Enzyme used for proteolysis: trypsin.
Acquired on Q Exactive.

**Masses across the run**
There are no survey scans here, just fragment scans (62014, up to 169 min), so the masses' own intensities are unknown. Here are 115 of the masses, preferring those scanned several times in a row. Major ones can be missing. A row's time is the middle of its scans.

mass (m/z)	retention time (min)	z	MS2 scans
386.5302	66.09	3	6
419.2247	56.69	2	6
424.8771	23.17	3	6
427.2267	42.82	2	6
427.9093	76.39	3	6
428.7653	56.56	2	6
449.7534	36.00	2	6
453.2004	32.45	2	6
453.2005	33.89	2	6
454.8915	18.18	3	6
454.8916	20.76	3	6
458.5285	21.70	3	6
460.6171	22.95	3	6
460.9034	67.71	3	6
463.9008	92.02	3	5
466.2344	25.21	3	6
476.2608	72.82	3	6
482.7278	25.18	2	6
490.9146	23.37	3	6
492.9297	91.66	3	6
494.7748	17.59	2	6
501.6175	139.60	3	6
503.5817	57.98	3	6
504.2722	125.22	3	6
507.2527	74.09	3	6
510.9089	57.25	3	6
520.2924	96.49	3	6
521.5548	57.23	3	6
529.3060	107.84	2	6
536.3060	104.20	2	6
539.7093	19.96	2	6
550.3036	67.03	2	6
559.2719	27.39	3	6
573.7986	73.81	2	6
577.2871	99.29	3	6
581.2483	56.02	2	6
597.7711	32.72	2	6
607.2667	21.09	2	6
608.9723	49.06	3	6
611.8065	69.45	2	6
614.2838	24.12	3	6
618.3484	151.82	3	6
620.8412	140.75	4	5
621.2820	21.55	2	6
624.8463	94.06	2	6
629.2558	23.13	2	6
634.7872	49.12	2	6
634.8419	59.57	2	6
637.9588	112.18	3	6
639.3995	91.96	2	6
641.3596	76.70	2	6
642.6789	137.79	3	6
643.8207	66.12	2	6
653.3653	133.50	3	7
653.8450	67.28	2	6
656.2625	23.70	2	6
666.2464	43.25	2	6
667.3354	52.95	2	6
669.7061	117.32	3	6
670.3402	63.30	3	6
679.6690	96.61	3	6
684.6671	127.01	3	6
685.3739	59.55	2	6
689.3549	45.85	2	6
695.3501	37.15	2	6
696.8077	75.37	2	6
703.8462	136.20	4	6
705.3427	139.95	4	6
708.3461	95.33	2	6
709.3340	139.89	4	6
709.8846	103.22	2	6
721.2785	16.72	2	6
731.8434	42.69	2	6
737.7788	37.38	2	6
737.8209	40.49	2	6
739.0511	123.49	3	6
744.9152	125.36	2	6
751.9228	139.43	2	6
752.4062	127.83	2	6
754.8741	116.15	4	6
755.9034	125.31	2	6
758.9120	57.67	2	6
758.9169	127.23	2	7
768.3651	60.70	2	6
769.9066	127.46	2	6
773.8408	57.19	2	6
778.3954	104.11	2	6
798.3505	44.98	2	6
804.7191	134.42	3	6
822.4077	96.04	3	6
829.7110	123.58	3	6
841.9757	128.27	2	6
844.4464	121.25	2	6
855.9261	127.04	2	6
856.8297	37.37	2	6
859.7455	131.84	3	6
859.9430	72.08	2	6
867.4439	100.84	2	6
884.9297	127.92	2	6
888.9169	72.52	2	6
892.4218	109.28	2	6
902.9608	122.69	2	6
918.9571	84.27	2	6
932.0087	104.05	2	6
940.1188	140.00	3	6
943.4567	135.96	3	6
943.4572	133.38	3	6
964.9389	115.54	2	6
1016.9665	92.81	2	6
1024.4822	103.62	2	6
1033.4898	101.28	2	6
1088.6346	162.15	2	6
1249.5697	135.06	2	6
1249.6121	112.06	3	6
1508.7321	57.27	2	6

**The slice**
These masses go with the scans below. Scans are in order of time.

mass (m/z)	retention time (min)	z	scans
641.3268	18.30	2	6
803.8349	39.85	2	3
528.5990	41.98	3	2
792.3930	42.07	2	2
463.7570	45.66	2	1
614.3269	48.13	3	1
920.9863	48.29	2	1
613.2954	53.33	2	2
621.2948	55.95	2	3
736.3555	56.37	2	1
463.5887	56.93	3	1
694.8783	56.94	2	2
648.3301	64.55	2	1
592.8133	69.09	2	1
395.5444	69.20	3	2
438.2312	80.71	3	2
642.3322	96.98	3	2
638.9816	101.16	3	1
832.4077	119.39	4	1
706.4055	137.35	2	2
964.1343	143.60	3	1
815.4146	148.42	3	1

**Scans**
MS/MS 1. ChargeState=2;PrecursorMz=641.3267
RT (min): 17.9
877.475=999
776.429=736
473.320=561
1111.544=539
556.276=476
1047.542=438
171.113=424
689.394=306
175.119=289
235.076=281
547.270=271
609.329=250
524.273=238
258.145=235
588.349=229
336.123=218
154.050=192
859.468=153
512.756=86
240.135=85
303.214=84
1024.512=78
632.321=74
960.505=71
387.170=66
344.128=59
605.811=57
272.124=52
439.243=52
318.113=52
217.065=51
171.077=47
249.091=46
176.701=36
Likeliest peptide: AVSM(ox)TSTDGLKR
Reliability: 0.99
Annotated peaks:
877.475=999 <y8>
776.429=736 <y7>
473.320=561 <y4>
1111.544=539 <y10>
556.276=476 <y10++>
1047.542=438 <y10-CH4SO>
171.113=424 <b2>
689.394=306 <y6>
175.119=289 <y1>
235.076=281 <int(SM(ox))>
547.270=271 <y10-H2O++>
609.329=250 <p-CH4SO++>
524.273=238 <y10-CH4SO++>
258.145=235 <b3>
588.349=229 <y5>
336.123=218 <int(SM(ox)T)>
154.050=192 <?>
859.468=153 <y8-H2O>
512.756=86 <y9++>
240.135=85 <b3-H2O>
303.214=84 <y2>
1024.512=78 <y9>
632.321=74 <p-H2O++>
960.505=71 <?>
387.170=66 <b4-H2O>
344.128=59 <?>
605.811=57 <y11++>
272.124=52 <?>
439.243=52 <y8++>
318.113=52 <int(SM(ox)T-H2O)>
217.065=51 <int(SM(ox)-H2O)>
171.077=47 <?>
249.091=46 <int(M(ox)T)>
176.701=36 <?>

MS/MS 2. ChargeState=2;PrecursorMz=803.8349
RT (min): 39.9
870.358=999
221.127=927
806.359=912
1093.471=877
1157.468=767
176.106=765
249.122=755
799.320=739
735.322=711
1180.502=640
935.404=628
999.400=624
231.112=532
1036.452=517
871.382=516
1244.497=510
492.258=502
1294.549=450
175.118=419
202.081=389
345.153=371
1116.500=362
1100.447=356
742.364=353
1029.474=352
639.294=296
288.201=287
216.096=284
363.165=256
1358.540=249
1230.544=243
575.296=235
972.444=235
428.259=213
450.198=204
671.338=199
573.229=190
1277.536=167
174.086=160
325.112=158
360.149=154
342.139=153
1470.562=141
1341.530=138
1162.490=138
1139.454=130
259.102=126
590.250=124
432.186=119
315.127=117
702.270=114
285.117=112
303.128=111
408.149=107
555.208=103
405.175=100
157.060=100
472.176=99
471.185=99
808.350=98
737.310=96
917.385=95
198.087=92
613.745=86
Likeliest peptide: FTNSGTEAC(cam)M(ox)GM(ox)LR
Reliability: 0.99
Annotated peaks:
870.358=999 <y7>
221.127=927 <a2>
806.359=912 <y7-CH4SO>
1093.471=877 <y10-CH4SO>
1157.468=767 <y10>
176.106=765 <?>
249.122=755 <b2>
799.320=739 <y6>
735.322=711 <y6-CH4SO>
1180.502=640 <y11-CH4SO>
935.404=628 <y8-CH4SO>
999.400=624 <y8>
231.112=532 <b2-H2O>
1036.452=517 <y9-CH4SO>
871.382=516 <?>
1244.497=510 <y11>
492.258=502 <y4>
1294.549=450 <y12-CH4SO>
175.118=419 <y1>
202.081=389 <int(NS)>
345.153=371 <b3-H2O>
1116.500=362 <?>
1100.447=356 <y9>
742.364=353 <?>
1029.474=352 <?>
639.294=296 <y5>
288.201=287 <y2>
216.096=284 <int(TN)>
363.165=256 <b3>
1358.540=249 <y12>
1230.544=243 <?>
575.296=235 <y5-CH4SO>
972.444=235 <?>
428.259=213 <y4-CH4SO>
450.198=204 <b4>
671.338=199 <?>
573.229=190 <?>
1277.536=167 <?>
174.086=160 <int(NS-CO)>
325.112=158 <?>
360.149=154 <int(TNSG)>
342.139=153 <?>
1470.562=141 <?>
1341.530=138 <?>
1162.490=138 <?>
1139.454=130 <y10-H2O>
259.102=126 <int(NSG)>
590.250=124 <b6-H2O>
432.186=119 <b4-H2O>
315.127=117 <?>
702.270=114 <?>
285.117=112 <int(TNS-H2O)>
303.128=111 <int(TNS)>
408.149=107 <?>
555.208=103 <?>
405.175=100 <?>
157.060=100 <?>
472.176=99 <?>
471.185=99 <?>
808.350=98 <b8>
737.310=96 <b7>
917.385=95 <?>
198.087=92 <int(TN-H2O)>
613.745=86 <y11-H2O++>

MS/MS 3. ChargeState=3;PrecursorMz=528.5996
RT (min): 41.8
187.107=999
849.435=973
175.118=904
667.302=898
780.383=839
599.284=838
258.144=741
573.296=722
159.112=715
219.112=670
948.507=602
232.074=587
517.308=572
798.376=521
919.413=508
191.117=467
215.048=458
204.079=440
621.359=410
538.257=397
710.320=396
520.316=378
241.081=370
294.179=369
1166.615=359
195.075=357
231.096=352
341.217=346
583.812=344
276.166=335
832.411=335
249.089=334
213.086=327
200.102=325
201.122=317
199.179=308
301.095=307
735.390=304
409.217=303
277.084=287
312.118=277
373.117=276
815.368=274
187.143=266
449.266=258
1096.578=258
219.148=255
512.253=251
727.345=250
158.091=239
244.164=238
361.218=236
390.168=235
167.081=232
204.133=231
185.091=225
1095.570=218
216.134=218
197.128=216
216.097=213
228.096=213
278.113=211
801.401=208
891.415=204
Likeliest peptide: AC(cam)SVAFVNNTASSKK
Reliability: 0.99
Annotated peaks:
187.107=999 <?>
849.435=973 <y8>
175.118=904 <?>
667.302=898 <?>
780.383=839 <?>
599.284=838 <?>
258.144=741 <int(SVA)>
573.296=722 <?>
159.112=715 <?>
219.112=670 <?>
948.507=602 <y9>
232.074=587 <b2>
517.308=572 <?>
798.376=521 <?>
919.413=508 <?>
191.117=467 <?>
215.048=458 <?>
204.079=440 <a2>
621.359=410 <y6>
538.257=397 <?>
710.320=396 <?>
520.316=378 <y5>
241.081=370 <?>
294.179=369 <?>
1166.615=359 <y11>
195.075=357 <?>
231.096=352 <?>
341.217=346 <?>
583.812=344 <y11++>
276.166=335 <?>
832.411=335 <y8-NH3>
249.089=334 <?>
213.086=327 <?>
200.102=325 <?>
201.122=317 <?>
199.179=308 <?>
301.095=307 <b3-H2O>
735.390=304 <y7>
409.217=303 <?>
277.084=287 <?>
312.118=277 <?>
373.117=276 <?>
815.368=274 <?>
187.143=266 <?>
449.266=258 <y4>
1096.578=258 <y10 iso1>
219.148=255 <?>
512.253=251 <?>
727.345=250 <?>
158.091=239 <?>
244.164=238 <?>
361.218=236 <?>
390.168=235 <?>
167.081=232 <?>
204.133=231 <?>
185.091=225 <?>
1095.570=218 <y10>
216.134=218 <y4-H2O++>
197.128=216 <?>
216.097=213 <?>
228.096=213 <?>
278.113=211 <?>
801.401=208 <?>
891.415=204 <?>

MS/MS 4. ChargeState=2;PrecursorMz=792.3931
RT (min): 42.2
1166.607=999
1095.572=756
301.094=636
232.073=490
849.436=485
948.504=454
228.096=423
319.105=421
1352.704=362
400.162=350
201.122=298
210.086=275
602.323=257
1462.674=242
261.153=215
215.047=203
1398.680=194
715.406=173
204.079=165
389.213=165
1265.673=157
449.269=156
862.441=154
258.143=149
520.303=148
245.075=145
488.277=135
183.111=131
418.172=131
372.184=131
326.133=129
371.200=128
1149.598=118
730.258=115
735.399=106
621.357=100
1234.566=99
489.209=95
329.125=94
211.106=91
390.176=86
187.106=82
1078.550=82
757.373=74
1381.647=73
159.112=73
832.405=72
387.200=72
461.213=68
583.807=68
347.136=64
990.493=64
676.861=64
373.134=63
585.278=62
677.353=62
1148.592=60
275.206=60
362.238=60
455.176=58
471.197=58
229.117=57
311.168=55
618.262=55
The same neutral mass as scan 3, at another charge and at about the same time. Recurring here: scan 3's y5, y6, y7, y8, y9, y10, y11 and y11++.
Likeliest peptide: AC(cam)SVAFVNNTASSKK
Reliability: 0.99
Annotated peaks:
1166.607=999 <y11>
1095.572=756 <y10>
301.094=636 <b3-H2O>
232.073=490 <b2>
849.436=485 <y8>
948.504=454 <y9>
228.096=423 <?>
319.105=421 <b3>
1352.704=362 <y13>
400.162=350 <b4-H2O>
201.122=298 <?>
210.086=275 <?>
602.323=257 <?>
1462.674=242 <?>
261.153=215 <?>
215.047=203 <?>
1398.680=194 <?>
715.406=173 <?>
204.079=165 <a2>
389.213=165 <?>
1265.673=157 <y12>
449.269=156 <y4>
862.441=154 <?>
258.143=149 <int(SVA)>
520.303=148 <y5>
245.075=145 <?>
488.277=135 <?>
183.111=131 <?>
418.172=131 <b4>
372.184=131 <?>
326.133=129 <?>
371.200=128 <?>
1149.598=118 <?>
730.258=115 <?>
735.399=106 <y7>
621.357=100 <y6>
1234.566=99 <?>
489.209=95 <b5>
329.125=94 <int(C(cam)SV-H2O)>
211.106=91 <?>
390.176=86 <a4>
187.106=82 <int(SV)>
1078.550=82 <y10-NH3>
757.373=74 <?>
1381.647=73 <?>
159.112=73 <int(SV-CO)>
832.405=72 <y8-NH3>
387.200=72 <?>
461.213=68 <a5>
583.807=68 <y11++>
347.136=64 <int(C(cam)SV)>
990.493=64 <?>
676.861=64 <y13++>
373.134=63 <?>
585.278=62 <?>
677.353=62 <?>
1148.592=60 <y11-H2O>
275.206=60 <y2>
362.238=60 <y3>
455.176=58 <?>
471.197=58 <b5-H2O>
229.117=57 <?>
311.168=55 <?>
618.262=55 <b6-H2O>

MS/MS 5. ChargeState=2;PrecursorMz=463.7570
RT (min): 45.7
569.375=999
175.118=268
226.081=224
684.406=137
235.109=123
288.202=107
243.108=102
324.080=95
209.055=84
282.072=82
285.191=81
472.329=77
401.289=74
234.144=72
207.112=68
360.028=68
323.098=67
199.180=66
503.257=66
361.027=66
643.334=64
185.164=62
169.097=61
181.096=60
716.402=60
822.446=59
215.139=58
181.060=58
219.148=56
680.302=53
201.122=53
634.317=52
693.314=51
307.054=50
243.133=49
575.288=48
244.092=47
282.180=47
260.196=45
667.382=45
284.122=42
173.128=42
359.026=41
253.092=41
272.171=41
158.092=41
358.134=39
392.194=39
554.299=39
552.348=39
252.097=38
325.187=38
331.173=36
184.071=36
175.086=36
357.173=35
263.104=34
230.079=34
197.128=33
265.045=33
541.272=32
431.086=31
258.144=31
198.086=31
Likeliest peptide: NQDPALLR
Reliability: 0.99
Annotated peaks:
569.375=999 <y5>
175.118=268 <y1>
226.081=224 <b2-NH3>
684.406=137 <y6>
235.109=123 <?>
288.202=107 <y2>
243.108=102 <b2>
324.080=95 <?>
209.055=84 <?>
282.072=82 <?>
285.191=81 <y5++>
472.329=77 <?>
401.289=74 <y3>
234.144=72 <?>
207.112=68 <?>
360.028=68 <?>
323.098=67 <?>
199.180=66 <?>
503.257=66 <?>
361.027=66 <?>
643.334=64 <?>
185.164=62 <?>
169.097=61 <int(PA)>
181.096=60 <?>
716.402=60 <?>
822.446=59 <?>
215.139=58 <?>
181.060=58 <?>
219.148=56 <?>
680.302=53 <?>
201.122=53 <?>
634.317=52 <?>
693.314=51 <?>
307.054=50 <?>
243.133=49 <?>
575.288=48 <?>
244.092=47 <int(QD)>
282.180=47 <int(PAL)>
260.196=45 <?>
667.382=45 <?>
284.122=42 <int(DPA)>
173.128=42 <?>
359.026=41 <?>
253.092=41 <?>
272.171=41 <?>
158.092=41 <y1-NH3>
358.134=39 <b3>
392.194=39 <?>
554.299=39 <?>
552.348=39 <y5-NH3>
252.097=38 <?>
325.187=38 <?>
331.173=36 <?>
184.071=36 <?>
175.086=36 <?>
357.173=35 <?>
263.104=34 <?>
230.079=34 <?>
197.128=33 <?>
265.045=33 <?>
541.272=32 <?>
431.086=31 <?>
258.144=31 <?>
198.086=31 <?>

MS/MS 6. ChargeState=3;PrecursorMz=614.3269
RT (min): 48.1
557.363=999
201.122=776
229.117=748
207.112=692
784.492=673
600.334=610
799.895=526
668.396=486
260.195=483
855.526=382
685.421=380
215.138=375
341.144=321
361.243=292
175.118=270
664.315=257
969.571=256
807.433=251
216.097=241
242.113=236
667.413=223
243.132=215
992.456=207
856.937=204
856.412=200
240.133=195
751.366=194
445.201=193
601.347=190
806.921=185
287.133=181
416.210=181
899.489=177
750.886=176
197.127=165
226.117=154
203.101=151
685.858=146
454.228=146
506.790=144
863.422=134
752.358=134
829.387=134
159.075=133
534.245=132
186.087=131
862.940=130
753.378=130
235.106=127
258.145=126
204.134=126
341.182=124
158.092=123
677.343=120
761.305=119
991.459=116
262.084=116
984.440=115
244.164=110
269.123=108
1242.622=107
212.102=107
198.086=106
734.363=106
Likeliest peptide: VELEKDDLGNKPQDIK
Reliability: 0.90
Annotated peaks:
557.363=999 <?>
201.122=776 <a2>
229.117=748 <b2>
207.112=692 <?>
784.492=673 <?>
600.334=610 <y5>
799.895=526 <?>
668.396=486 <?>
260.195=483 <y2>
855.526=382 <?>
685.421=380 <?>
215.138=375 <?>
341.144=321 <int(PQD)>
361.243=292 <?>
175.118=270 <?>
664.315=257 <?>
969.571=256 <?>
807.433=251 <?>
216.097=241 <?>
242.113=236 <?>
667.413=223 <?>
243.132=215 <?>
992.456=207 <?>
856.937=204 <?>
856.412=200 <?>
240.133=195 <?>
751.366=194 <?>
445.201=193 <?>
601.347=190 <?>
806.921=185 <y14++>
287.133=181 <?>
416.210=181 <?>
899.489=177 <y8>
750.886=176 <?>
197.127=165 <?>
226.117=154 <?>
203.101=151 <?>
685.858=146 <y12++>
454.228=146 <int(PQDI)>
506.790=144 <y9++>
863.422=134 <?>
752.358=134 <?>
829.387=134 <b7>
159.075=133 <?>
534.245=132 <?>
186.087=131 <?>
862.940=130 <y15-NH3++>
753.378=130 <?>
235.106=127 <?>
258.145=126 <?>
204.134=126 <?>
341.182=124 <?>
158.092=123 <?>
677.343=120 <?>
761.305=119 <?>
991.459=116 <?>
262.084=116 <?>
984.440=115 <?>
244.164=110 <?>
269.123=108 <?>
1242.622=107 <y11>
212.102=107 <?>
198.086=106 <?>
734.363=106 <?>

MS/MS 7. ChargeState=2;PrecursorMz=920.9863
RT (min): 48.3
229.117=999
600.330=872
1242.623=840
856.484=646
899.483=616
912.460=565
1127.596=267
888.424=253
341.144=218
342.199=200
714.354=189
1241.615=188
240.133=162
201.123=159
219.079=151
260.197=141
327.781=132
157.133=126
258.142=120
Same neutral mass as scan 6, at another charge and at about the same time. Shared peaks include that scan's b2, y2, y5, y8 and y11.
Likeliest peptide: VELEKDDLGNKPQDIK
Reliability: 0.90
Annotated peaks:
229.117=999 <b2>
600.330=872 <y5>
1242.623=840 <y11>
856.484=646 <?>
899.483=616 <y8>
912.460=565 <p-NH3++>
1127.596=267 <y10>
888.424=253 <?>
341.144=218 <int(PQD)>
342.199=200 <b3>
714.354=189 <b6>
1241.615=188 <b11>
240.133=162 <int(EK-H2O)>
201.123=159 <a2>
219.079=151 <?>
260.197=141 <y2>
327.781=132 <?>
157.133=126 <?>
258.142=120 <int(EK)>

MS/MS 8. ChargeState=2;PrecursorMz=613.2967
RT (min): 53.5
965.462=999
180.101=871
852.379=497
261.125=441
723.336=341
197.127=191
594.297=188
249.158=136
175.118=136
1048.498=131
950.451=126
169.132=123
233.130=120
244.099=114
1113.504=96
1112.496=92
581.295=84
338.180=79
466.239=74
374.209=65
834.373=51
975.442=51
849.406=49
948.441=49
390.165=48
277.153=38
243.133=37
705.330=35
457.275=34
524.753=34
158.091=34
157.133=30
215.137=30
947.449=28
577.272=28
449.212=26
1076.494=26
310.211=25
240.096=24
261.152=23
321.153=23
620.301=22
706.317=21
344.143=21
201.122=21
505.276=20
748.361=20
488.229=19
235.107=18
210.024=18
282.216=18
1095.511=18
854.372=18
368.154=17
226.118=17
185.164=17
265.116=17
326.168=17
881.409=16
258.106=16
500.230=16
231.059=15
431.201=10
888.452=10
Likeliest peptide: IM(ox)LEEQQYR
Reliability: 0.99
Annotated peaks:
965.462=999 <y7>
180.101=871 <?>
852.379=497 <y6>
261.125=441 <b2>
723.336=341 <y5>
197.127=191 <b2-CH4SO>
594.297=188 <y4>
249.158=136 <?>
175.118=136 <y1>
1048.498=131 <y8-CH4SO>
950.451=126 <?>
169.132=123 <?>
233.130=120 <a2>
244.099=114 <?>
1113.504=96 <y8 iso1>
1112.496=92 <y8>
581.295=84 <p-CH4SO++>
338.180=79 <y2>
466.239=74 <y3>
374.209=65 <b3>
834.373=51 <y6-H2O>
975.442=51 <?>
849.406=49 <?>
948.441=49 <y7-NH3>
390.165=48 <int(M(ox)LE)>
277.153=38 <?>
243.133=37 <int(LE)>
705.330=35 <y5-H2O>
457.275=34 <?>
524.753=34 <?>
158.091=34 <y1-NH3>
157.133=30 <?>
215.137=30 <int(LE-CO)>
947.449=28 <y7-H2O>
577.272=28 <y4-NH3>
449.212=26 <y3-NH3>
1076.494=26 <?>
310.211=25 <b3-CH4SO>
240.096=24 <int(EQ-H2O)>
261.152=23 <?>
321.153=23 <y2-NH3>
620.301=22 <?>
706.317=21 <y5-NH3>
344.143=21 <?>
201.122=21 <?>
505.276=20 <?>
748.361=20 <?>
488.229=19 <?>
235.107=18 <?>
210.024=18 <?>
282.216=18 <?>
1095.511=18 <?>
854.372=18 <?>
368.154=17 <?>
226.118=17 <?>
185.164=17 <?>
265.116=17 <?>
326.168=17 <?>
881.409=16 <?>
258.106=16 <int(EQ)>
500.230=16 <int(LEEQ)>
231.059=15 <?>
431.201=10 <?>
888.452=10 <?>

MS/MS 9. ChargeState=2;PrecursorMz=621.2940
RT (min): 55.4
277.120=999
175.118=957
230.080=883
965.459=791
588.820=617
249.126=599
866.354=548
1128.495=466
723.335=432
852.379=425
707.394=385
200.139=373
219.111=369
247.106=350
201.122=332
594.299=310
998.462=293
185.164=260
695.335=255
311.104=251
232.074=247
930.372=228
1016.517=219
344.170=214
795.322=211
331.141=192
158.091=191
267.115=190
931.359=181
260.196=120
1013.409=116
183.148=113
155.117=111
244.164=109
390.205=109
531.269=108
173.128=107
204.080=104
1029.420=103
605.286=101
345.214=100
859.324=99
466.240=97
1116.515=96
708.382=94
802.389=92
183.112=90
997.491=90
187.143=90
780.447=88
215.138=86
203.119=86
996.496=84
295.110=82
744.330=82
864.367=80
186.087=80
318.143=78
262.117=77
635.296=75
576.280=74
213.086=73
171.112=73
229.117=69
Relative to scan 8, this peptide measures about 15.99 Da heavier. The peaks in common include scan 8's y1, y3, y4, y5, y6 and y7. Shifted by that mass: scan 8's b2 to 277.120, b3 to 390.205, y8 to 1128.495.
Likeliest peptide: IM(diox)LEEQQYR
Reliability: 0.90
Annotated peaks:
277.120=999 <b2>
175.118=957 <y1>
230.080=883 <?>
965.459=791 <y7>
588.820=617 <?>
249.126=599 <a2>
866.354=548 <?>
1128.495=466 <y8>
723.335=432 <y5>
852.379=425 <y6>
707.394=385 <?>
200.139=373 <?>
219.111=369 <?>
247.106=350 <?>
201.122=332 <?>
594.299=310 <y4>
998.462=293 <?>
185.164=260 <?>
695.335=255 <?>
311.104=251 <?>
232.074=247 <?>
930.372=228 <?>
1016.517=219 <?>
344.170=214 <?>
795.322=211 <?>
331.141=192 <?>
158.091=191 <y1-NH3>
267.115=190 <?>
931.359=181 <?>
260.196=120 <?>
1013.409=116 <?>
183.148=113 <?>
155.117=111 <?>
244.164=109 <?>
390.205=109 <b3>
531.269=108 <?>
173.128=107 <?>
204.080=104 <?>
1029.420=103 <?>
605.286=101 <?>
345.214=100 <?>
859.324=99 <?>
466.240=97 <y3>
1116.515=96 <?>
708.382=94 <?>
802.389=92 <?>
183.112=90 <?>
997.491=90 <?>
187.143=90 <?>
780.447=88 <?>
215.138=86 <?>
203.119=86 <?>
996.496=84 <?>
295.110=82 <?>
744.330=82 <?>
864.367=80 <?>
186.087=80 <?>
318.143=78 <?>
262.117=77 <?>
635.296=75 <?>
576.280=74 <?>
213.086=73 <?>
171.112=73 <?>
229.117=69 <?>

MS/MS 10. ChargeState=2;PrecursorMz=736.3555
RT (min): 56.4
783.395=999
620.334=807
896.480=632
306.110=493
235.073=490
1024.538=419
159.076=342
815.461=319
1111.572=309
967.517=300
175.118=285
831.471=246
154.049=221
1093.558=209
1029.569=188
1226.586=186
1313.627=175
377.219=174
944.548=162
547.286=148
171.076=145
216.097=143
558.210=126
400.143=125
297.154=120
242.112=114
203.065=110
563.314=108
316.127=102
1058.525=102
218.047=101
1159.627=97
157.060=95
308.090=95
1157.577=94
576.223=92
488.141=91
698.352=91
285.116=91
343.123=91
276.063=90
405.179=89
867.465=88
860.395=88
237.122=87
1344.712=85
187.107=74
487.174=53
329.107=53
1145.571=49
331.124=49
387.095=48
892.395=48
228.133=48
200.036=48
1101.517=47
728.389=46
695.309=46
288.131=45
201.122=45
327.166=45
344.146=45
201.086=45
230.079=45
Likeliest peptide: SASDSGALYGSVTTR
Reliability: 0.99
Annotated peaks:
783.395=999 <y7>
620.334=807 <y6>
896.480=632 <y8>
306.110=493 <?>
235.073=490 <?>
1024.538=419 <y10>
159.076=342 <b2>
815.461=319 <?>
1111.572=309 <y11>
967.517=300 <y9>
175.118=285 <y1>
831.471=246 <?>
154.049=221 <?>
1093.558=209 <y11-H2O>
1029.569=188 <?>
1226.586=186 <y12>
1313.627=175 <y13>
377.219=174 <?>
944.548=162 <?>
547.286=148 <y11-H2O++>
171.076=145 <?>
216.097=143 <int(SGA)>
558.210=126 <b7-H2O>
400.143=125 <?>
297.154=120 <?>
242.112=114 <?>
203.065=110 <int(SD)>
563.314=108 <y5>
316.127=102 <?>
1058.525=102 <?>
218.047=101 <?>
1159.627=97 <?>
157.060=95 <?>
308.090=95 <?>
1157.577=94 <?>
576.223=92 <b7>
488.141=91 <?>
698.352=91 <?>
285.116=91 <?>
343.123=91 <b4-H2O>
276.063=90 <?>
405.179=89 <?>
867.465=88 <?>
860.395=88 <?>
237.122=87 <?>
1344.712=85 <?>
187.107=74 <int(SV)>
487.174=53 <b6-H2O>
329.107=53 <?>
1145.571=49 <?>
331.124=49 <int(DSGA)>
387.095=48 <?>
892.395=48 <?>
228.133=48 <?>
200.036=48 <?>
1101.517=47 <?>
728.389=46 <?>
695.309=46 <?>
288.131=45 <?>
201.122=45 <int(VT)>
327.166=45 <?>
344.146=45 <?>
201.086=45 <?>
230.079=45 <?>

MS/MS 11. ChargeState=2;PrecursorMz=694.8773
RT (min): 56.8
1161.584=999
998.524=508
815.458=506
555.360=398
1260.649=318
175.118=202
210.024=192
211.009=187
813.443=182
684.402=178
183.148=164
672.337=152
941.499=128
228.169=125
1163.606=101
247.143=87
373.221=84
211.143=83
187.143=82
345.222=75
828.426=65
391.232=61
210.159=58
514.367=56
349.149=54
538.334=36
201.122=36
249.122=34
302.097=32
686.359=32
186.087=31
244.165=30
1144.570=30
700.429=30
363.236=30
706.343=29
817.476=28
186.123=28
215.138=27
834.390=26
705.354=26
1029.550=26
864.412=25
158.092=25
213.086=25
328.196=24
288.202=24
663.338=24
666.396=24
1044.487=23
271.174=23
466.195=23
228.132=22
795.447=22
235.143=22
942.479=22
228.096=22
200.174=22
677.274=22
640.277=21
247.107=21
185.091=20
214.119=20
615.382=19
Likeliest peptide: KVYGQEEPLGLR
Reliability: 0.99
Annotated peaks:
1161.584=999 <y10>
998.524=508 <y9>
815.458=506 <?>
555.360=398 <y5>
1260.649=318 <y11>
175.118=202 <y1>
210.024=192 <?>
211.009=187 <?>
813.443=182 <y7>
684.402=178 <y6>
183.148=164 <?>
672.337=152 <?>
941.499=128 <y8>
228.169=125 <b2>
1163.606=101 <?>
247.143=87 <?>
373.221=84 <b3-H2O>
211.143=83 <b2-NH3>
187.143=82 <?>
345.222=75 <y3>
828.426=65 <?>
391.232=61 <b3>
210.159=58 <b2-H2O>
514.367=56 <?>
349.149=54 <int(YGQ)>
538.334=36 <y5-NH3>
201.122=36 <?>
249.122=34 <?>
302.097=32 <?>
686.359=32 <p-NH3++>
186.087=31 <int(GQ)>
244.165=30 <?>
1144.570=30 <y10-NH3>
700.429=30 <?>
363.236=30 <a3>
706.343=29 <?>
817.476=28 <?>
186.123=28 <?>
215.138=27 <?>
834.390=26 <b7>
705.354=26 <b6>
1029.550=26 <?>
864.412=25 <?>
158.092=25 <y1-NH3>
213.086=25 <?>
328.196=24 <y3-NH3>
288.202=24 <y2>
663.338=24 <?>
666.396=24 <y6-H2O>
1044.487=23 <?>
271.174=23 <y2-NH3>
466.195=23 <?>
228.132=22 <?>
795.447=22 <?>
235.143=22 <?>
942.479=22 <?>
228.096=22 <?>
200.174=22 <a2>
677.274=22 <?>
640.277=21 <?>
247.107=21 <?>
185.091=20 <?>
214.119=20 <?>
615.382=19 <?>

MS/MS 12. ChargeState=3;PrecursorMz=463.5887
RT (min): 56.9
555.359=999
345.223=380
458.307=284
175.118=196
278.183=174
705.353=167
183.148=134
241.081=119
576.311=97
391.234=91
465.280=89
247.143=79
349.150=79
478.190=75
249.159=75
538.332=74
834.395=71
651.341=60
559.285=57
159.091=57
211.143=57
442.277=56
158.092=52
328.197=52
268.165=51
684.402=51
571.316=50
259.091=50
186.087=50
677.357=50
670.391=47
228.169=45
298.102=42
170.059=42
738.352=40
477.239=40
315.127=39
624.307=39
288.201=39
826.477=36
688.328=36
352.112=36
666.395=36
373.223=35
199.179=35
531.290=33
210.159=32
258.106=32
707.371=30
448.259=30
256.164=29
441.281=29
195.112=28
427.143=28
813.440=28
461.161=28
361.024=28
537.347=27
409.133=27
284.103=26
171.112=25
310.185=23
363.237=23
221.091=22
Same neutral mass as scan 11, in a different charge state and at about the same time. Recurring here: that scan's b6, b7, y1, y2, y3, y5, y6 and y7.
Likeliest peptide: KVYGQEEPLGLR
Reliability: 0.99
Annotated peaks:
555.359=999 <y5>
345.223=380 <y3>
458.307=284 <y4>
175.118=196 <y1>
278.183=174 <y5++>
705.353=167 <b6>
183.148=134 <?>
241.081=119 <int(EE-H2O)>
576.311=97 <b5>
391.234=91 <b3>
465.280=89 <?>
247.143=79 <?>
349.150=79 <int(YGQ)>
478.190=75 <int(YGQE)>
249.159=75 <?>
538.332=74 <y5-NH3>
834.395=71 <b7>
651.341=60 <?>
559.285=57 <b5-NH3>
159.091=57 <?>
211.143=57 <b2-NH3>
442.277=56 <?>
158.092=52 <y1-NH3>
328.197=52 <y3-NH3>
268.165=51 <int(PLG)>
684.402=51 <y6>
571.316=50 <?>
259.091=50 <int(EE)>
186.087=50 <int(GQ)>
677.357=50 <a6>
670.391=47 <?>
228.169=45 <b2>
298.102=42 <?>
170.059=42 <?>
738.352=40 <?>
477.239=40 <?>
315.127=39 <int(GQE)>
624.307=39 <?>
288.201=39 <y2>
826.477=36 <?>
688.328=36 <b6-NH3>
352.112=36 <?>
666.395=36 <y6-H2O>
373.223=35 <b3-H2O>
199.179=35 <?>
531.290=33 <?>
210.159=32 <b2-H2O>
258.106=32 <int(QE)>
707.371=30 <?>
448.259=30 <?>
256.164=29 <?>
441.281=29 <y4-NH3>
195.112=28 <?>
427.143=28 <?>
813.440=28 <y7>
461.161=28 <?>
361.024=28 <?>
537.347=27 <?>
409.133=27 <?>
284.103=26 <?>
171.112=25 <int(LG)>
310.185=23 <?>
363.237=23 <a3>
221.091=22 <int(YG)>

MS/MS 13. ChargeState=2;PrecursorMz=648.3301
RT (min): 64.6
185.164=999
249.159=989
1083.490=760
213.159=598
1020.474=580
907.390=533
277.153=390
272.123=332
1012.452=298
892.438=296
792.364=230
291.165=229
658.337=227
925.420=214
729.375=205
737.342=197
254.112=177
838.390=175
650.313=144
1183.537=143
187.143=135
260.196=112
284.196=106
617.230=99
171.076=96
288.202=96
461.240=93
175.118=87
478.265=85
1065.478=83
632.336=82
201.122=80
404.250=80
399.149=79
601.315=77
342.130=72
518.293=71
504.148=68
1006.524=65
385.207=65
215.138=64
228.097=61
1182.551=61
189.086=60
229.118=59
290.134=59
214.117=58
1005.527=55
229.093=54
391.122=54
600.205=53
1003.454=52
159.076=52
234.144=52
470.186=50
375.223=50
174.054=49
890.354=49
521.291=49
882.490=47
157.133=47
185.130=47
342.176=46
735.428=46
Likeliest peptide: LVASSTSGDW(diox)LK
Reliability: 0.90
Annotated peaks:
185.164=999 <a2>
249.159=989 <?>
1083.490=760 <y10>
213.159=598 <b2>
1020.474=580 <?>
907.390=533 <?>
277.153=390 <?>
272.123=332 <?>
1012.452=298 <y9>
892.438=296 <?>
792.364=230 <?>
291.165=229 <?>
658.337=227 <?>
925.420=214 <y8>
729.375=205 <?>
737.342=197 <y6>
254.112=177 <?>
838.390=175 <y7>
650.313=144 <y5>
1183.537=143 <?>
187.143=135 <?>
260.196=112 <y2>
284.196=106 <b3>
617.230=99 <?>
171.076=96 <?>
288.202=96 <?>
461.240=93 <y3-NH3>
175.118=87 <?>
478.265=85 <y3>
1065.478=83 <y10-H2O>
632.336=82 <?>
201.122=80 <?>
404.250=80 <?>
399.149=79 <?>
601.315=77 <?>
342.130=72 <?>
518.293=71 <?>
504.148=68 <?>
1006.524=65 <?>
385.207=65 <?>
215.138=64 <?>
228.097=61 <?>
1182.551=61 <y11>
189.086=60 <?>
229.118=59 <?>
290.134=59 <?>
214.117=58 <?>
1005.527=55 <?>
229.093=54 <?>
391.122=54 <int(GDW(diox))>
600.205=53 <?>
1003.454=52 <?>
159.076=52 <?>
234.144=52 <?>
470.186=50 <?>
375.223=50 <?>
174.054=49 <?>
890.354=49 <?>
521.291=49 <?>
882.490=47 <?>
157.133=47 <?>
185.130=47 <?>
342.176=46 <?>
735.428=46 <?>

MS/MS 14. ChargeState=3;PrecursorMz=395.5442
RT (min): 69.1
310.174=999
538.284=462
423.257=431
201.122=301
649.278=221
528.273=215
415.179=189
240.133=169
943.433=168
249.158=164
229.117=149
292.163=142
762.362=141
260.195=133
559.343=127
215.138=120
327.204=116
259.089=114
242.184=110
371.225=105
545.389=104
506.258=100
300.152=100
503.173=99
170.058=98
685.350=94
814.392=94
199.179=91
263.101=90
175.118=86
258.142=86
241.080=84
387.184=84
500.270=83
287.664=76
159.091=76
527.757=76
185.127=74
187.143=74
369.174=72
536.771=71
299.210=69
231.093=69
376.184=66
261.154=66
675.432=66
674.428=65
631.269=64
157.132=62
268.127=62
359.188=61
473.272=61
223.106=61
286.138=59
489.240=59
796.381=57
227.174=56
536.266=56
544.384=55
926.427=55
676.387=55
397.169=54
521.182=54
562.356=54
Likeliest peptide: IKEEFDLYK
Reliability: 0.99
Annotated peaks:
310.174=999 <y2>
538.284=462 <y4>
423.257=431 <y3>
201.122=301 <?>
649.278=221 <?>
528.273=215 <?>
415.179=189 <?>
240.133=169 <?>
943.433=168 <y7>
249.158=164 <?>
229.117=149 <?>
292.163=142 <y2-H2O>
762.362=141 <b6>
260.195=133 <?>
559.343=127 <?>
215.138=120 <?>
327.204=116 <?>
259.089=114 <?>
242.184=110 <b2>
371.225=105 <b3>
545.389=104 <?>
506.258=100 <?>
300.152=100 <?>
503.173=99 <?>
170.058=98 <?>
685.350=94 <y5>
814.392=94 <y6>
199.179=91 <?>
263.101=90 <?>
175.118=86 <?>
258.142=86 <?>
241.080=84 <?>
387.184=84 <int(KEE)>
500.270=83 <b4>
287.664=76 <?>
159.091=76 <?>
527.757=76 <y8-NH3++>
185.127=74 <?>
187.143=74 <?>
369.174=72 <int(KEE-H2O)>
536.771=71 <y8++ iso1>
299.210=69 <?>
231.093=69 <?>
376.184=66 <int(FDL)>
261.154=66 <?>
675.432=66 <?>
674.428=65 <?>
631.269=64 <?>
157.132=62 <?>
268.127=62 <?>
359.188=61 <?>
473.272=61 <?>
223.106=61 <?>
286.138=59 <?>
489.240=59 <?>
796.381=57 <y6-H2O>
227.174=56 <?>
536.266=56 <y8++>
544.384=55 <?>
926.427=55 <?>
676.387=55 <?>
397.169=54 <?>
521.182=54 <int(EEFD)>
562.356=54 <?>

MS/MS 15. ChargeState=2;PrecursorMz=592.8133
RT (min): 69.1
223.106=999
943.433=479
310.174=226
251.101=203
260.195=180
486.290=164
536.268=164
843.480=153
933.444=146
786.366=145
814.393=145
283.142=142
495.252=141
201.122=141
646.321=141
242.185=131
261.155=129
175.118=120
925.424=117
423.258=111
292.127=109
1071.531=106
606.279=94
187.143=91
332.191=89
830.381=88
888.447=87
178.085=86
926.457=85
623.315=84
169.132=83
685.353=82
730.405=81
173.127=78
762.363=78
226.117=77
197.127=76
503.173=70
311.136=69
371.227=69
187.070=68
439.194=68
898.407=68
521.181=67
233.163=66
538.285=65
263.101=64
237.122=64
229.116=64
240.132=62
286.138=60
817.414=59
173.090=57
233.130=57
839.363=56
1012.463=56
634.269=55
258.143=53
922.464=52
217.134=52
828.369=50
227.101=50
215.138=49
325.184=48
The same neutral mass as scan 14, in a different charge state and at about the same time. Recurring here: that scan's b6, y2, y3, y4, y5, y6, y7 and y8++.
Likeliest peptide: IKEEFDLYK
Reliability: 0.99
Annotated peaks:
223.106=999 <?>
943.433=479 <y7>
310.174=226 <y2>
251.101=203 <?>
260.195=180 <?>
486.290=164 <?>
536.268=164 <y8++>
843.480=153 <?>
933.444=146 <?>
786.366=145 <?>
814.393=145 <y6>
283.142=142 <?>
495.252=141 <?>
201.122=141 <?>
646.321=141 <?>
242.185=131 <b2>
261.155=129 <?>
175.118=120 <?>
925.424=117 <y7-H2O>
423.258=111 <y3>
292.127=109 <?>
1071.531=106 <y8>
606.279=94 <?>
187.143=91 <?>
332.191=89 <?>
830.381=88 <?>
888.447=87 <?>
178.085=86 <?>
926.457=85 <?>
623.315=84 <?>
169.132=83 <?>
685.353=82 <y5>
730.405=81 <?>
173.127=78 <?>
762.363=78 <b6>
226.117=77 <?>
197.127=76 <?>
503.173=70 <?>
311.136=69 <?>
371.227=69 <b3>
187.070=68 <?>
439.194=68 <?>
898.407=68 <?>
521.181=67 <int(EEFD)>
233.163=66 <?>
538.285=65 <y4>
263.101=64 <?>
237.122=64 <?>
229.116=64 <?>
240.132=62 <?>
286.138=60 <?>
817.414=59 <?>
173.090=57 <?>
233.130=57 <?>
839.363=56 <?>
1012.463=56 <?>
634.269=55 <?>
258.143=53 <?>
922.464=52 <?>
217.134=52 <?>
828.369=50 <?>
227.101=50 <?>
215.138=49 <?>
325.184=48 <?>

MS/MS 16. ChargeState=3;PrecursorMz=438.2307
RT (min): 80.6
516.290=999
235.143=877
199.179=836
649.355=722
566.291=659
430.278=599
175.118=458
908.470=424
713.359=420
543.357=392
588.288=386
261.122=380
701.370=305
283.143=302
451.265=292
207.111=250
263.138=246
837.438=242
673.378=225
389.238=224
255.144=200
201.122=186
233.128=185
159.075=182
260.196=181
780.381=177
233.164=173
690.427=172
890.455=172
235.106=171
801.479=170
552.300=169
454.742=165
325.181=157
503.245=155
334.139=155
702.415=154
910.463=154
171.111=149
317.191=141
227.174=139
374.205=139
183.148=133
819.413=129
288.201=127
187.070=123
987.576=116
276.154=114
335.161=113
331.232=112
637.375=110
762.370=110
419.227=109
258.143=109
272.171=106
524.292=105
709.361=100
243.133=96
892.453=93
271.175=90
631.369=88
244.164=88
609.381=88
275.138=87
Likeliest peptide: unknown

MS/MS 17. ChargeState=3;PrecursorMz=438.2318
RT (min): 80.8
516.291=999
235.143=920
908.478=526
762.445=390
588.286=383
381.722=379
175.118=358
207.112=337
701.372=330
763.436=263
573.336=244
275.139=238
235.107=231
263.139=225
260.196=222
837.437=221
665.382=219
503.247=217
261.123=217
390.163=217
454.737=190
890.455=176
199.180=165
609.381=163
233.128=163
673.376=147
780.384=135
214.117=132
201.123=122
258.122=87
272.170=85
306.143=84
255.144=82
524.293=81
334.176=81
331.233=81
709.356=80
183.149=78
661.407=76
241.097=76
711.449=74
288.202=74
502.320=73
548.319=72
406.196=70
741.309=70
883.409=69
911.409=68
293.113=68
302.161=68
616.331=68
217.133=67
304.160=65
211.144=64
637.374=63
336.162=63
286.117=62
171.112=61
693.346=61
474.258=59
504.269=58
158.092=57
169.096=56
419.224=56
Likeliest peptide: AAYVAGADLQALK with a sodium ion in place of a proton (+21.982 Da) (unlocalised)
Reliability: 0.90
Annotated peaks:
516.291=999 <?>
235.143=920 <?>
908.478=526 <y9>
762.445=390 <?>
588.286=383 <?>
381.722=379 <?>
175.118=358 <?>
207.112=337 <?>
701.372=330 <?>
763.436=263 <?>
573.336=244 <?>
275.139=238 <?>
235.107=231 <?>
263.139=225 <?>
260.196=222 <y2>
837.437=221 <y8>
665.382=219 <?>
503.247=217 <?>
261.123=217 <?>
390.163=217 <?>
454.737=190 <y9++>
890.455=176 <y9-H2O>
199.180=165 <?>
609.381=163 <?>
233.128=163 <?>
673.376=147 <?>
780.384=135 <?>
214.117=132 <?>
201.123=122 <?>
258.122=87 <?>
272.170=85 <?>
306.143=84 <b3>
255.144=82 <?>
524.293=81 <?>
334.176=81 <?>
331.233=81 <y3>
709.356=80 <?>
183.149=78 <?>
661.407=76 <?>
241.097=76 <?>
711.449=74 <?>
288.202=74 <?>
502.320=73 <?>
548.319=72 <?>
406.196=70 <?>
741.309=70 <b8>
883.409=69 <?>
911.409=68 <?>
293.113=68 <?>
302.161=68 <?>
616.331=68 <?>
217.133=67 <?>
304.160=65 <?>
211.144=64 <?>
637.374=63 <?>
336.162=63 <?>
286.117=62 <?>
171.112=61 <?>
693.346=61 <?>
474.258=59 <?>
504.269=58 <y10++>
158.092=57 <?>
169.096=56 <?>
419.224=56 <y8++>

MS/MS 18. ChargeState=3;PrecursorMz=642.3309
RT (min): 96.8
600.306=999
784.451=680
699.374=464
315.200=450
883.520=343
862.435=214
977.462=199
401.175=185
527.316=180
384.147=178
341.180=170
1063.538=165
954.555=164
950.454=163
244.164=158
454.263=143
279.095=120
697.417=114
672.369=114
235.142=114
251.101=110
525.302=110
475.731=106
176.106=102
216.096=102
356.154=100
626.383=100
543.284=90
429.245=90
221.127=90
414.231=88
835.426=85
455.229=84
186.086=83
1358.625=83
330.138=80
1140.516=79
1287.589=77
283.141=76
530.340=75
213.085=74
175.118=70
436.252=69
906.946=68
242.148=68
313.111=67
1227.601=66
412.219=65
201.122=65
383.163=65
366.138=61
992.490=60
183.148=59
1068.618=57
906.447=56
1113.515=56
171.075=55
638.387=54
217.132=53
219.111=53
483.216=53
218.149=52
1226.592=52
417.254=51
Likeliest peptide: IPDKLAFYDYVGNNPAK
Reliability: 0.99
Annotated peaks:
600.306=999 <y6>
784.451=680 <?>
699.374=464 <y7>
315.200=450 <y3>
883.520=343 <?>
862.435=214 <y8>
977.462=199 <y9>
401.175=185 <?>
527.316=180 <?>
384.147=178 <?>
341.180=170 <int(PDK)>
1063.538=165 <b9>
954.555=164 <?>
950.454=163 <?>
244.164=158 <?>
454.263=143 <b4>
279.095=120 <int(YD)>
697.417=114 <?>
672.369=114 <int(PDKLAF)>
235.142=114 <?>
251.101=110 <int(YD-CO)>
525.302=110 <int(PDKLA)>
475.731=106 <?>
176.106=102 <?>
216.096=102 <?>
356.154=100 <?>
626.383=100 <?>
543.284=90 <y5>
429.245=90 <y4>
221.127=90 <?>
414.231=88 <?>
835.426=85 <?>
455.229=84 <?>
186.086=83 <?>
1358.625=83 <y12>
330.138=80 <?>
1140.516=79 <y10>
1287.589=77 <y11>
283.141=76 <?>
530.340=75 <?>
213.085=74 <int(PD)>
175.118=70 <?>
436.252=69 <b4-H2O>
906.946=68 <y16++ iso1>
242.148=68 <?>
313.111=67 <?>
1227.601=66 <b10 iso1>
412.219=65 <y4-NH3>
201.122=65 <y2-NH3>
383.163=65 <int(GNNP)>
366.138=61 <?>
992.490=60 <?>
183.148=59 <a2>
1068.618=57 <?>
906.447=56 <y16++>
1113.515=56 <?>
171.075=55 <?>
638.387=54 <b6>
217.132=53 <?>
219.111=53 <int(AF)>
483.216=53 <?>
218.149=52 <y2>
1226.592=52 <b10>
417.254=51 <?>

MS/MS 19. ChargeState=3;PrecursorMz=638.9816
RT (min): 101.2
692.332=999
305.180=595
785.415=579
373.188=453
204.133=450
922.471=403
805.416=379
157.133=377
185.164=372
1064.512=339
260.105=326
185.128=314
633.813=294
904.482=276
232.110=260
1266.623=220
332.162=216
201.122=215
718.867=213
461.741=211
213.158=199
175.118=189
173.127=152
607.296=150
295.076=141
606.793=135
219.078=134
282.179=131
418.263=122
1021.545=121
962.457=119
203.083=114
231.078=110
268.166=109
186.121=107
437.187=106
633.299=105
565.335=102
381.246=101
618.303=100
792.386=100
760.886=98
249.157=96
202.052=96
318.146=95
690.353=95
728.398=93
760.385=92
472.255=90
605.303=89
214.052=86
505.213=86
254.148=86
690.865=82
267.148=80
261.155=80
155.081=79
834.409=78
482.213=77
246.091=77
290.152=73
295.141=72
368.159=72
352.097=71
Likeliest peptide: LAM(ox)LGFSGM(diox)IHGSFITGK
Reliability: 0.40
Annotated peaks:
692.332=999 <?>
305.180=595 <y3>
785.415=579 <?>
373.188=453 <?>
204.133=450 <y2>
922.471=403 <?>
805.416=379 <?>
157.133=377 <a2>
185.164=372 <?>
1064.512=339 <?>
260.105=326 <?>
185.128=314 <b2>
633.813=294 <y12++>
904.482=276 <?>
232.110=260 <?>
1266.623=220 <?>
332.162=216 <b3>
201.122=215 <y4-NH3++>
718.867=213 <?>
461.741=211 <?>
213.158=199 <?>
175.118=189 <?>
173.127=152 <?>
607.296=150 <?>
295.076=141 <?>
606.793=135 <?>
219.078=134 <?>
282.179=131 <?>
418.263=122 <y4>
1021.545=121 <?>
962.457=119 <?>
203.083=114 <?>
231.078=110 <?>
268.166=109 <b3-CH4SO>
186.121=107 <y2-H2O>
437.187=106 <?>
633.299=105 <?>
565.335=102 <y5>
381.246=101 <b4-CH4SO>
618.303=100 <?>
792.386=100 <?>
760.886=98 <?>
249.157=96 <?>
202.052=96 <?>
318.146=95 <int(M(ox)LG)>
690.353=95 <?>
728.398=93 <?>
760.385=92 <?>
472.255=90 <?>
605.303=89 <?>
214.052=86 <?>
505.213=86 <?>
254.148=86 <?>
690.865=82 <?>
267.148=80 <?>
261.155=80 <?>
155.081=79 <?>
834.409=78 <?>
482.213=77 <?>
246.091=77 <?>
290.152=73 <?>
295.141=72 <?>
368.159=72 <?>
352.097=71 <?>

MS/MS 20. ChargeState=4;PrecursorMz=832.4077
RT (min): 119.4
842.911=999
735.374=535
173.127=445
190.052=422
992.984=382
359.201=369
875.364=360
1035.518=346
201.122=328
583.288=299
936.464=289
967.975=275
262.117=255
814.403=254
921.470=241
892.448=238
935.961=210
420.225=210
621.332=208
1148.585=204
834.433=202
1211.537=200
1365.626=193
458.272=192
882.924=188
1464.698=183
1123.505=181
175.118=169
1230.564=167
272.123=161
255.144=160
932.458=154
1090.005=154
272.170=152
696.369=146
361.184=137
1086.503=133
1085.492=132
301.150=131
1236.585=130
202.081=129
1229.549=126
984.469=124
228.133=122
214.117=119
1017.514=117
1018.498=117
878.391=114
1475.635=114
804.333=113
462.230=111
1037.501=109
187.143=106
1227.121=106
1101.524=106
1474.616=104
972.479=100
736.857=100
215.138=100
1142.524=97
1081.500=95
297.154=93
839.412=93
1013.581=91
Likeliest peptide: AAEYMTHAPLGSLNSVGGVATEINSVNYVSPR + a sodium ion in place of a proton (+21.982 Da) (site open)
Reliability: 0.90
Annotated peaks:
842.911=999 <y16++>
735.374=535 <y6>
173.127=445 <int(SL-CO)>
190.052=422 <?>
992.984=382 <y19++>
359.201=369 <y3>
875.364=360 <b8>
1035.518=346 <y9>
201.122=328 <int(SL)>
583.288=299 <?>
936.464=289 <y18++ iso1>
967.975=275 <?>
262.117=255 <?>
814.403=254 <y15++>
921.470=241 <y8>
892.448=238 <y17++>
935.961=210 <y18++>
420.225=210 <?>
621.332=208 <y5>
1148.585=204 <y10>
834.433=202 <y7>
1211.537=200 <b12-H2O>
1365.626=193 <?>
458.272=192 <y4>
882.924=188 <?>
1464.698=183 <?>
1123.505=181 <?>
175.118=169 <y1>
1230.564=167 <?>
272.123=161 <b3>
255.144=160 <y2-NH3>
932.458=154 <?>
1090.005=154 <b22++>
272.170=152 <y2>
696.369=146 <?>
361.184=137 <?>
1086.503=133 <b10 iso1>
1085.492=132 <b10>
301.150=131 <int(NSV)>
1236.585=130 <?>
202.081=129 <int(NS)>
1229.549=126 <b12>
984.469=124 <y19-NH3++>
228.133=122 <int(LN)>
214.117=119 <int(VN)>
1017.514=117 <y9-H2O>
1018.498=117 <y9-NH3>
878.391=114 <?>
1475.635=114 <?>
804.333=113 <b7>
462.230=111 <?>
1037.501=109 <?>
187.143=106 <?>
1227.121=106 <?>
1101.524=106 <?>
1474.616=104 <?>
972.479=100 <?>
736.857=100 <?>
215.138=100 <?>
1142.524=97 <b11>
1081.500=95 <b22-NH3++>
297.154=93 <?>
839.412=93 <?>
1013.581=91 <?>

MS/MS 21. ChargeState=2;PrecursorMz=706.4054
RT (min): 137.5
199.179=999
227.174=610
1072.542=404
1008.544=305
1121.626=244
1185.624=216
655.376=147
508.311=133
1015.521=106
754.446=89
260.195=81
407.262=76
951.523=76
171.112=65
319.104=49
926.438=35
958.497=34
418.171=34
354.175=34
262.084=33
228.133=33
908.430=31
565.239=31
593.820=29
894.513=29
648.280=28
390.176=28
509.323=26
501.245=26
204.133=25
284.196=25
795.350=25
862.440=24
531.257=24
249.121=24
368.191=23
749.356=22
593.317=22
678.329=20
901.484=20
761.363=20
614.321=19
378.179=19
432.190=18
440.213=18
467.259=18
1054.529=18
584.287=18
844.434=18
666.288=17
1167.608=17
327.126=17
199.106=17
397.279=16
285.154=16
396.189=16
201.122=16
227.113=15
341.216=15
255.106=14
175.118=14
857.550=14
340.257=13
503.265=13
Likeliest peptide: LIIGGGM(ox)VFTFLK
Reliability: 0.99
Annotated peaks:
199.179=999 <a2>
227.174=610 <b2>
1072.542=404 <y10>
1008.544=305 <y10-CH4SO>
1121.626=244 <y11-CH4SO>
1185.624=216 <y11>
655.376=147 <y5>
508.311=133 <y4>
1015.521=106 <y9>
754.446=89 <y6>
260.195=81 <y2>
407.262=76 <y3>
951.523=76 <y9-CH4SO>
171.112=65 <int(IG)>
319.104=49 <int(GGGM(ox))>
926.438=35 <?>
958.497=34 <y8>
418.171=34 <?>
354.175=34 <?>
262.084=33 <int(GGM(ox))>
228.133=33 <int(IGG)>
908.430=31 <?>
565.239=31 <?>
593.820=29 <y11++ iso1>
894.513=29 <?>
648.280=28 <?>
390.176=28 <?>
509.323=26 <?>
501.245=26 <?>
204.133=25 <?>
284.196=25 <int(IIG)>
795.350=25 <?>
862.440=24 <?>
531.257=24 <?>
249.121=24 <int(FT)>
368.191=23 <?>
749.356=22 <?>
593.317=22 <y11++>
678.329=20 <?>
901.484=20 <y7>
761.363=20 <?>
614.321=19 <?>
378.179=19 <int(FTF-H2O)>
432.190=18 <?>
440.213=18 <?>
467.259=18 <?>
1054.529=18 <y10-H2O>
584.287=18 <?>
844.434=18 <?>
666.288=17 <?>
1167.608=17 <y11-H2O>
327.126=17 <?>
199.106=17 <?>
397.279=16 <b4>
285.154=16 <int(IGGG)>
396.189=16 <int(FTF)>
201.122=16 <?>
227.113=15 <?>
341.216=15 <int(IIGG)>
255.106=14 <?>
175.118=14 <?>
857.550=14 <?>
340.257=13 <b3>
503.265=13 <?>

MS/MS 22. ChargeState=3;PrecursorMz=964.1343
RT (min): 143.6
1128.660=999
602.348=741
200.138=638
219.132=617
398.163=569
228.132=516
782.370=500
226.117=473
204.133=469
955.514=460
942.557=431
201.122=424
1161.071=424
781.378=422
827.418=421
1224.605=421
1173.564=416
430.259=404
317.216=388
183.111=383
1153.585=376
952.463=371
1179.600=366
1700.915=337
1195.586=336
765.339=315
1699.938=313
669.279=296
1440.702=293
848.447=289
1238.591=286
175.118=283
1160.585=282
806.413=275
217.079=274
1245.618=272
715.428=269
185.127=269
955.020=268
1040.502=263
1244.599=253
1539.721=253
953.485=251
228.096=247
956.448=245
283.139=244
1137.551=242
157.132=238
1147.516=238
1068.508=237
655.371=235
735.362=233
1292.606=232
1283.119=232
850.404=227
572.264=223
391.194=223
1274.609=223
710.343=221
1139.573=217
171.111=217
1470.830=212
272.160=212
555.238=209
Likeliest peptide: no reliable match

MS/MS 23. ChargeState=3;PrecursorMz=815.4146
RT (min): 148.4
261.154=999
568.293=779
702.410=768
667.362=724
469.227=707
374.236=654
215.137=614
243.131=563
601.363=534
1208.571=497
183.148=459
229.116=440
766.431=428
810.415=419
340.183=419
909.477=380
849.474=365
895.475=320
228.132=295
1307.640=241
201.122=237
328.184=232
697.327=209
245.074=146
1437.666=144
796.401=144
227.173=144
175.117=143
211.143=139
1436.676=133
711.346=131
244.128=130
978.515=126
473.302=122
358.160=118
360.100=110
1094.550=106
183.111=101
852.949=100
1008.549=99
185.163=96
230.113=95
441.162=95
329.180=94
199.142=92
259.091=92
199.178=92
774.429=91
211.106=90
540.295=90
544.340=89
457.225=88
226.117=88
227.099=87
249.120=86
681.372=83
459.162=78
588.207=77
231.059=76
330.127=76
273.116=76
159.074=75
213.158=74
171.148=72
Likeliest peptide: no peptide assigned

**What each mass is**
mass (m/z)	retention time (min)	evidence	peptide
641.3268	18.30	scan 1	AVSM(ox)TSTDGLKR
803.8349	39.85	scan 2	FTNSGTEAC(cam)M(ox)GM(ox)LR
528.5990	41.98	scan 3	AC(cam)SVAFVNNTASSKK
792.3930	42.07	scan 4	AC(cam)SVAFVNNTASSKK
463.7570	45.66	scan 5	NQDPALLR
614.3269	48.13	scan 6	VELEKDDLGNKPQDIK
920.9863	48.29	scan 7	VELEKDDLGNKPQDIK
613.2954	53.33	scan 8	IM(ox)LEEQQYR
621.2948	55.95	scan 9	IM(diox)LEEQQYR
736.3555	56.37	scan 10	SASDSGALYGSVTTR
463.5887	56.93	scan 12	KVYGQEEPLGLR
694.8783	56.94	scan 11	KVYGQEEPLGLR
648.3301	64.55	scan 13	LVASSTSGDW(diox)LK
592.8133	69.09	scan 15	IKEEFDLYK
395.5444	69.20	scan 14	IKEEFDLYK
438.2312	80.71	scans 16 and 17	AAYVAGADLQALK with a sodium ion in place of a proton (+21.982 Da); the site is not settled
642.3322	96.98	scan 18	IPDKLAFYDYVGNNPAK
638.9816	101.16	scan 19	LAM(ox)LGFSGM(diox)IHGSFITGK (only a guess)
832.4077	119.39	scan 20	AAEYMTHAPLGSLNSVGGVATEINSVNYVSPR with a sodium ion in place of a proton (+21.982 Da); the site is not settled
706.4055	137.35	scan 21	LIIGGGM(ox)VFTFLK
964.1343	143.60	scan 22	unassigned
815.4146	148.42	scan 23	unassigned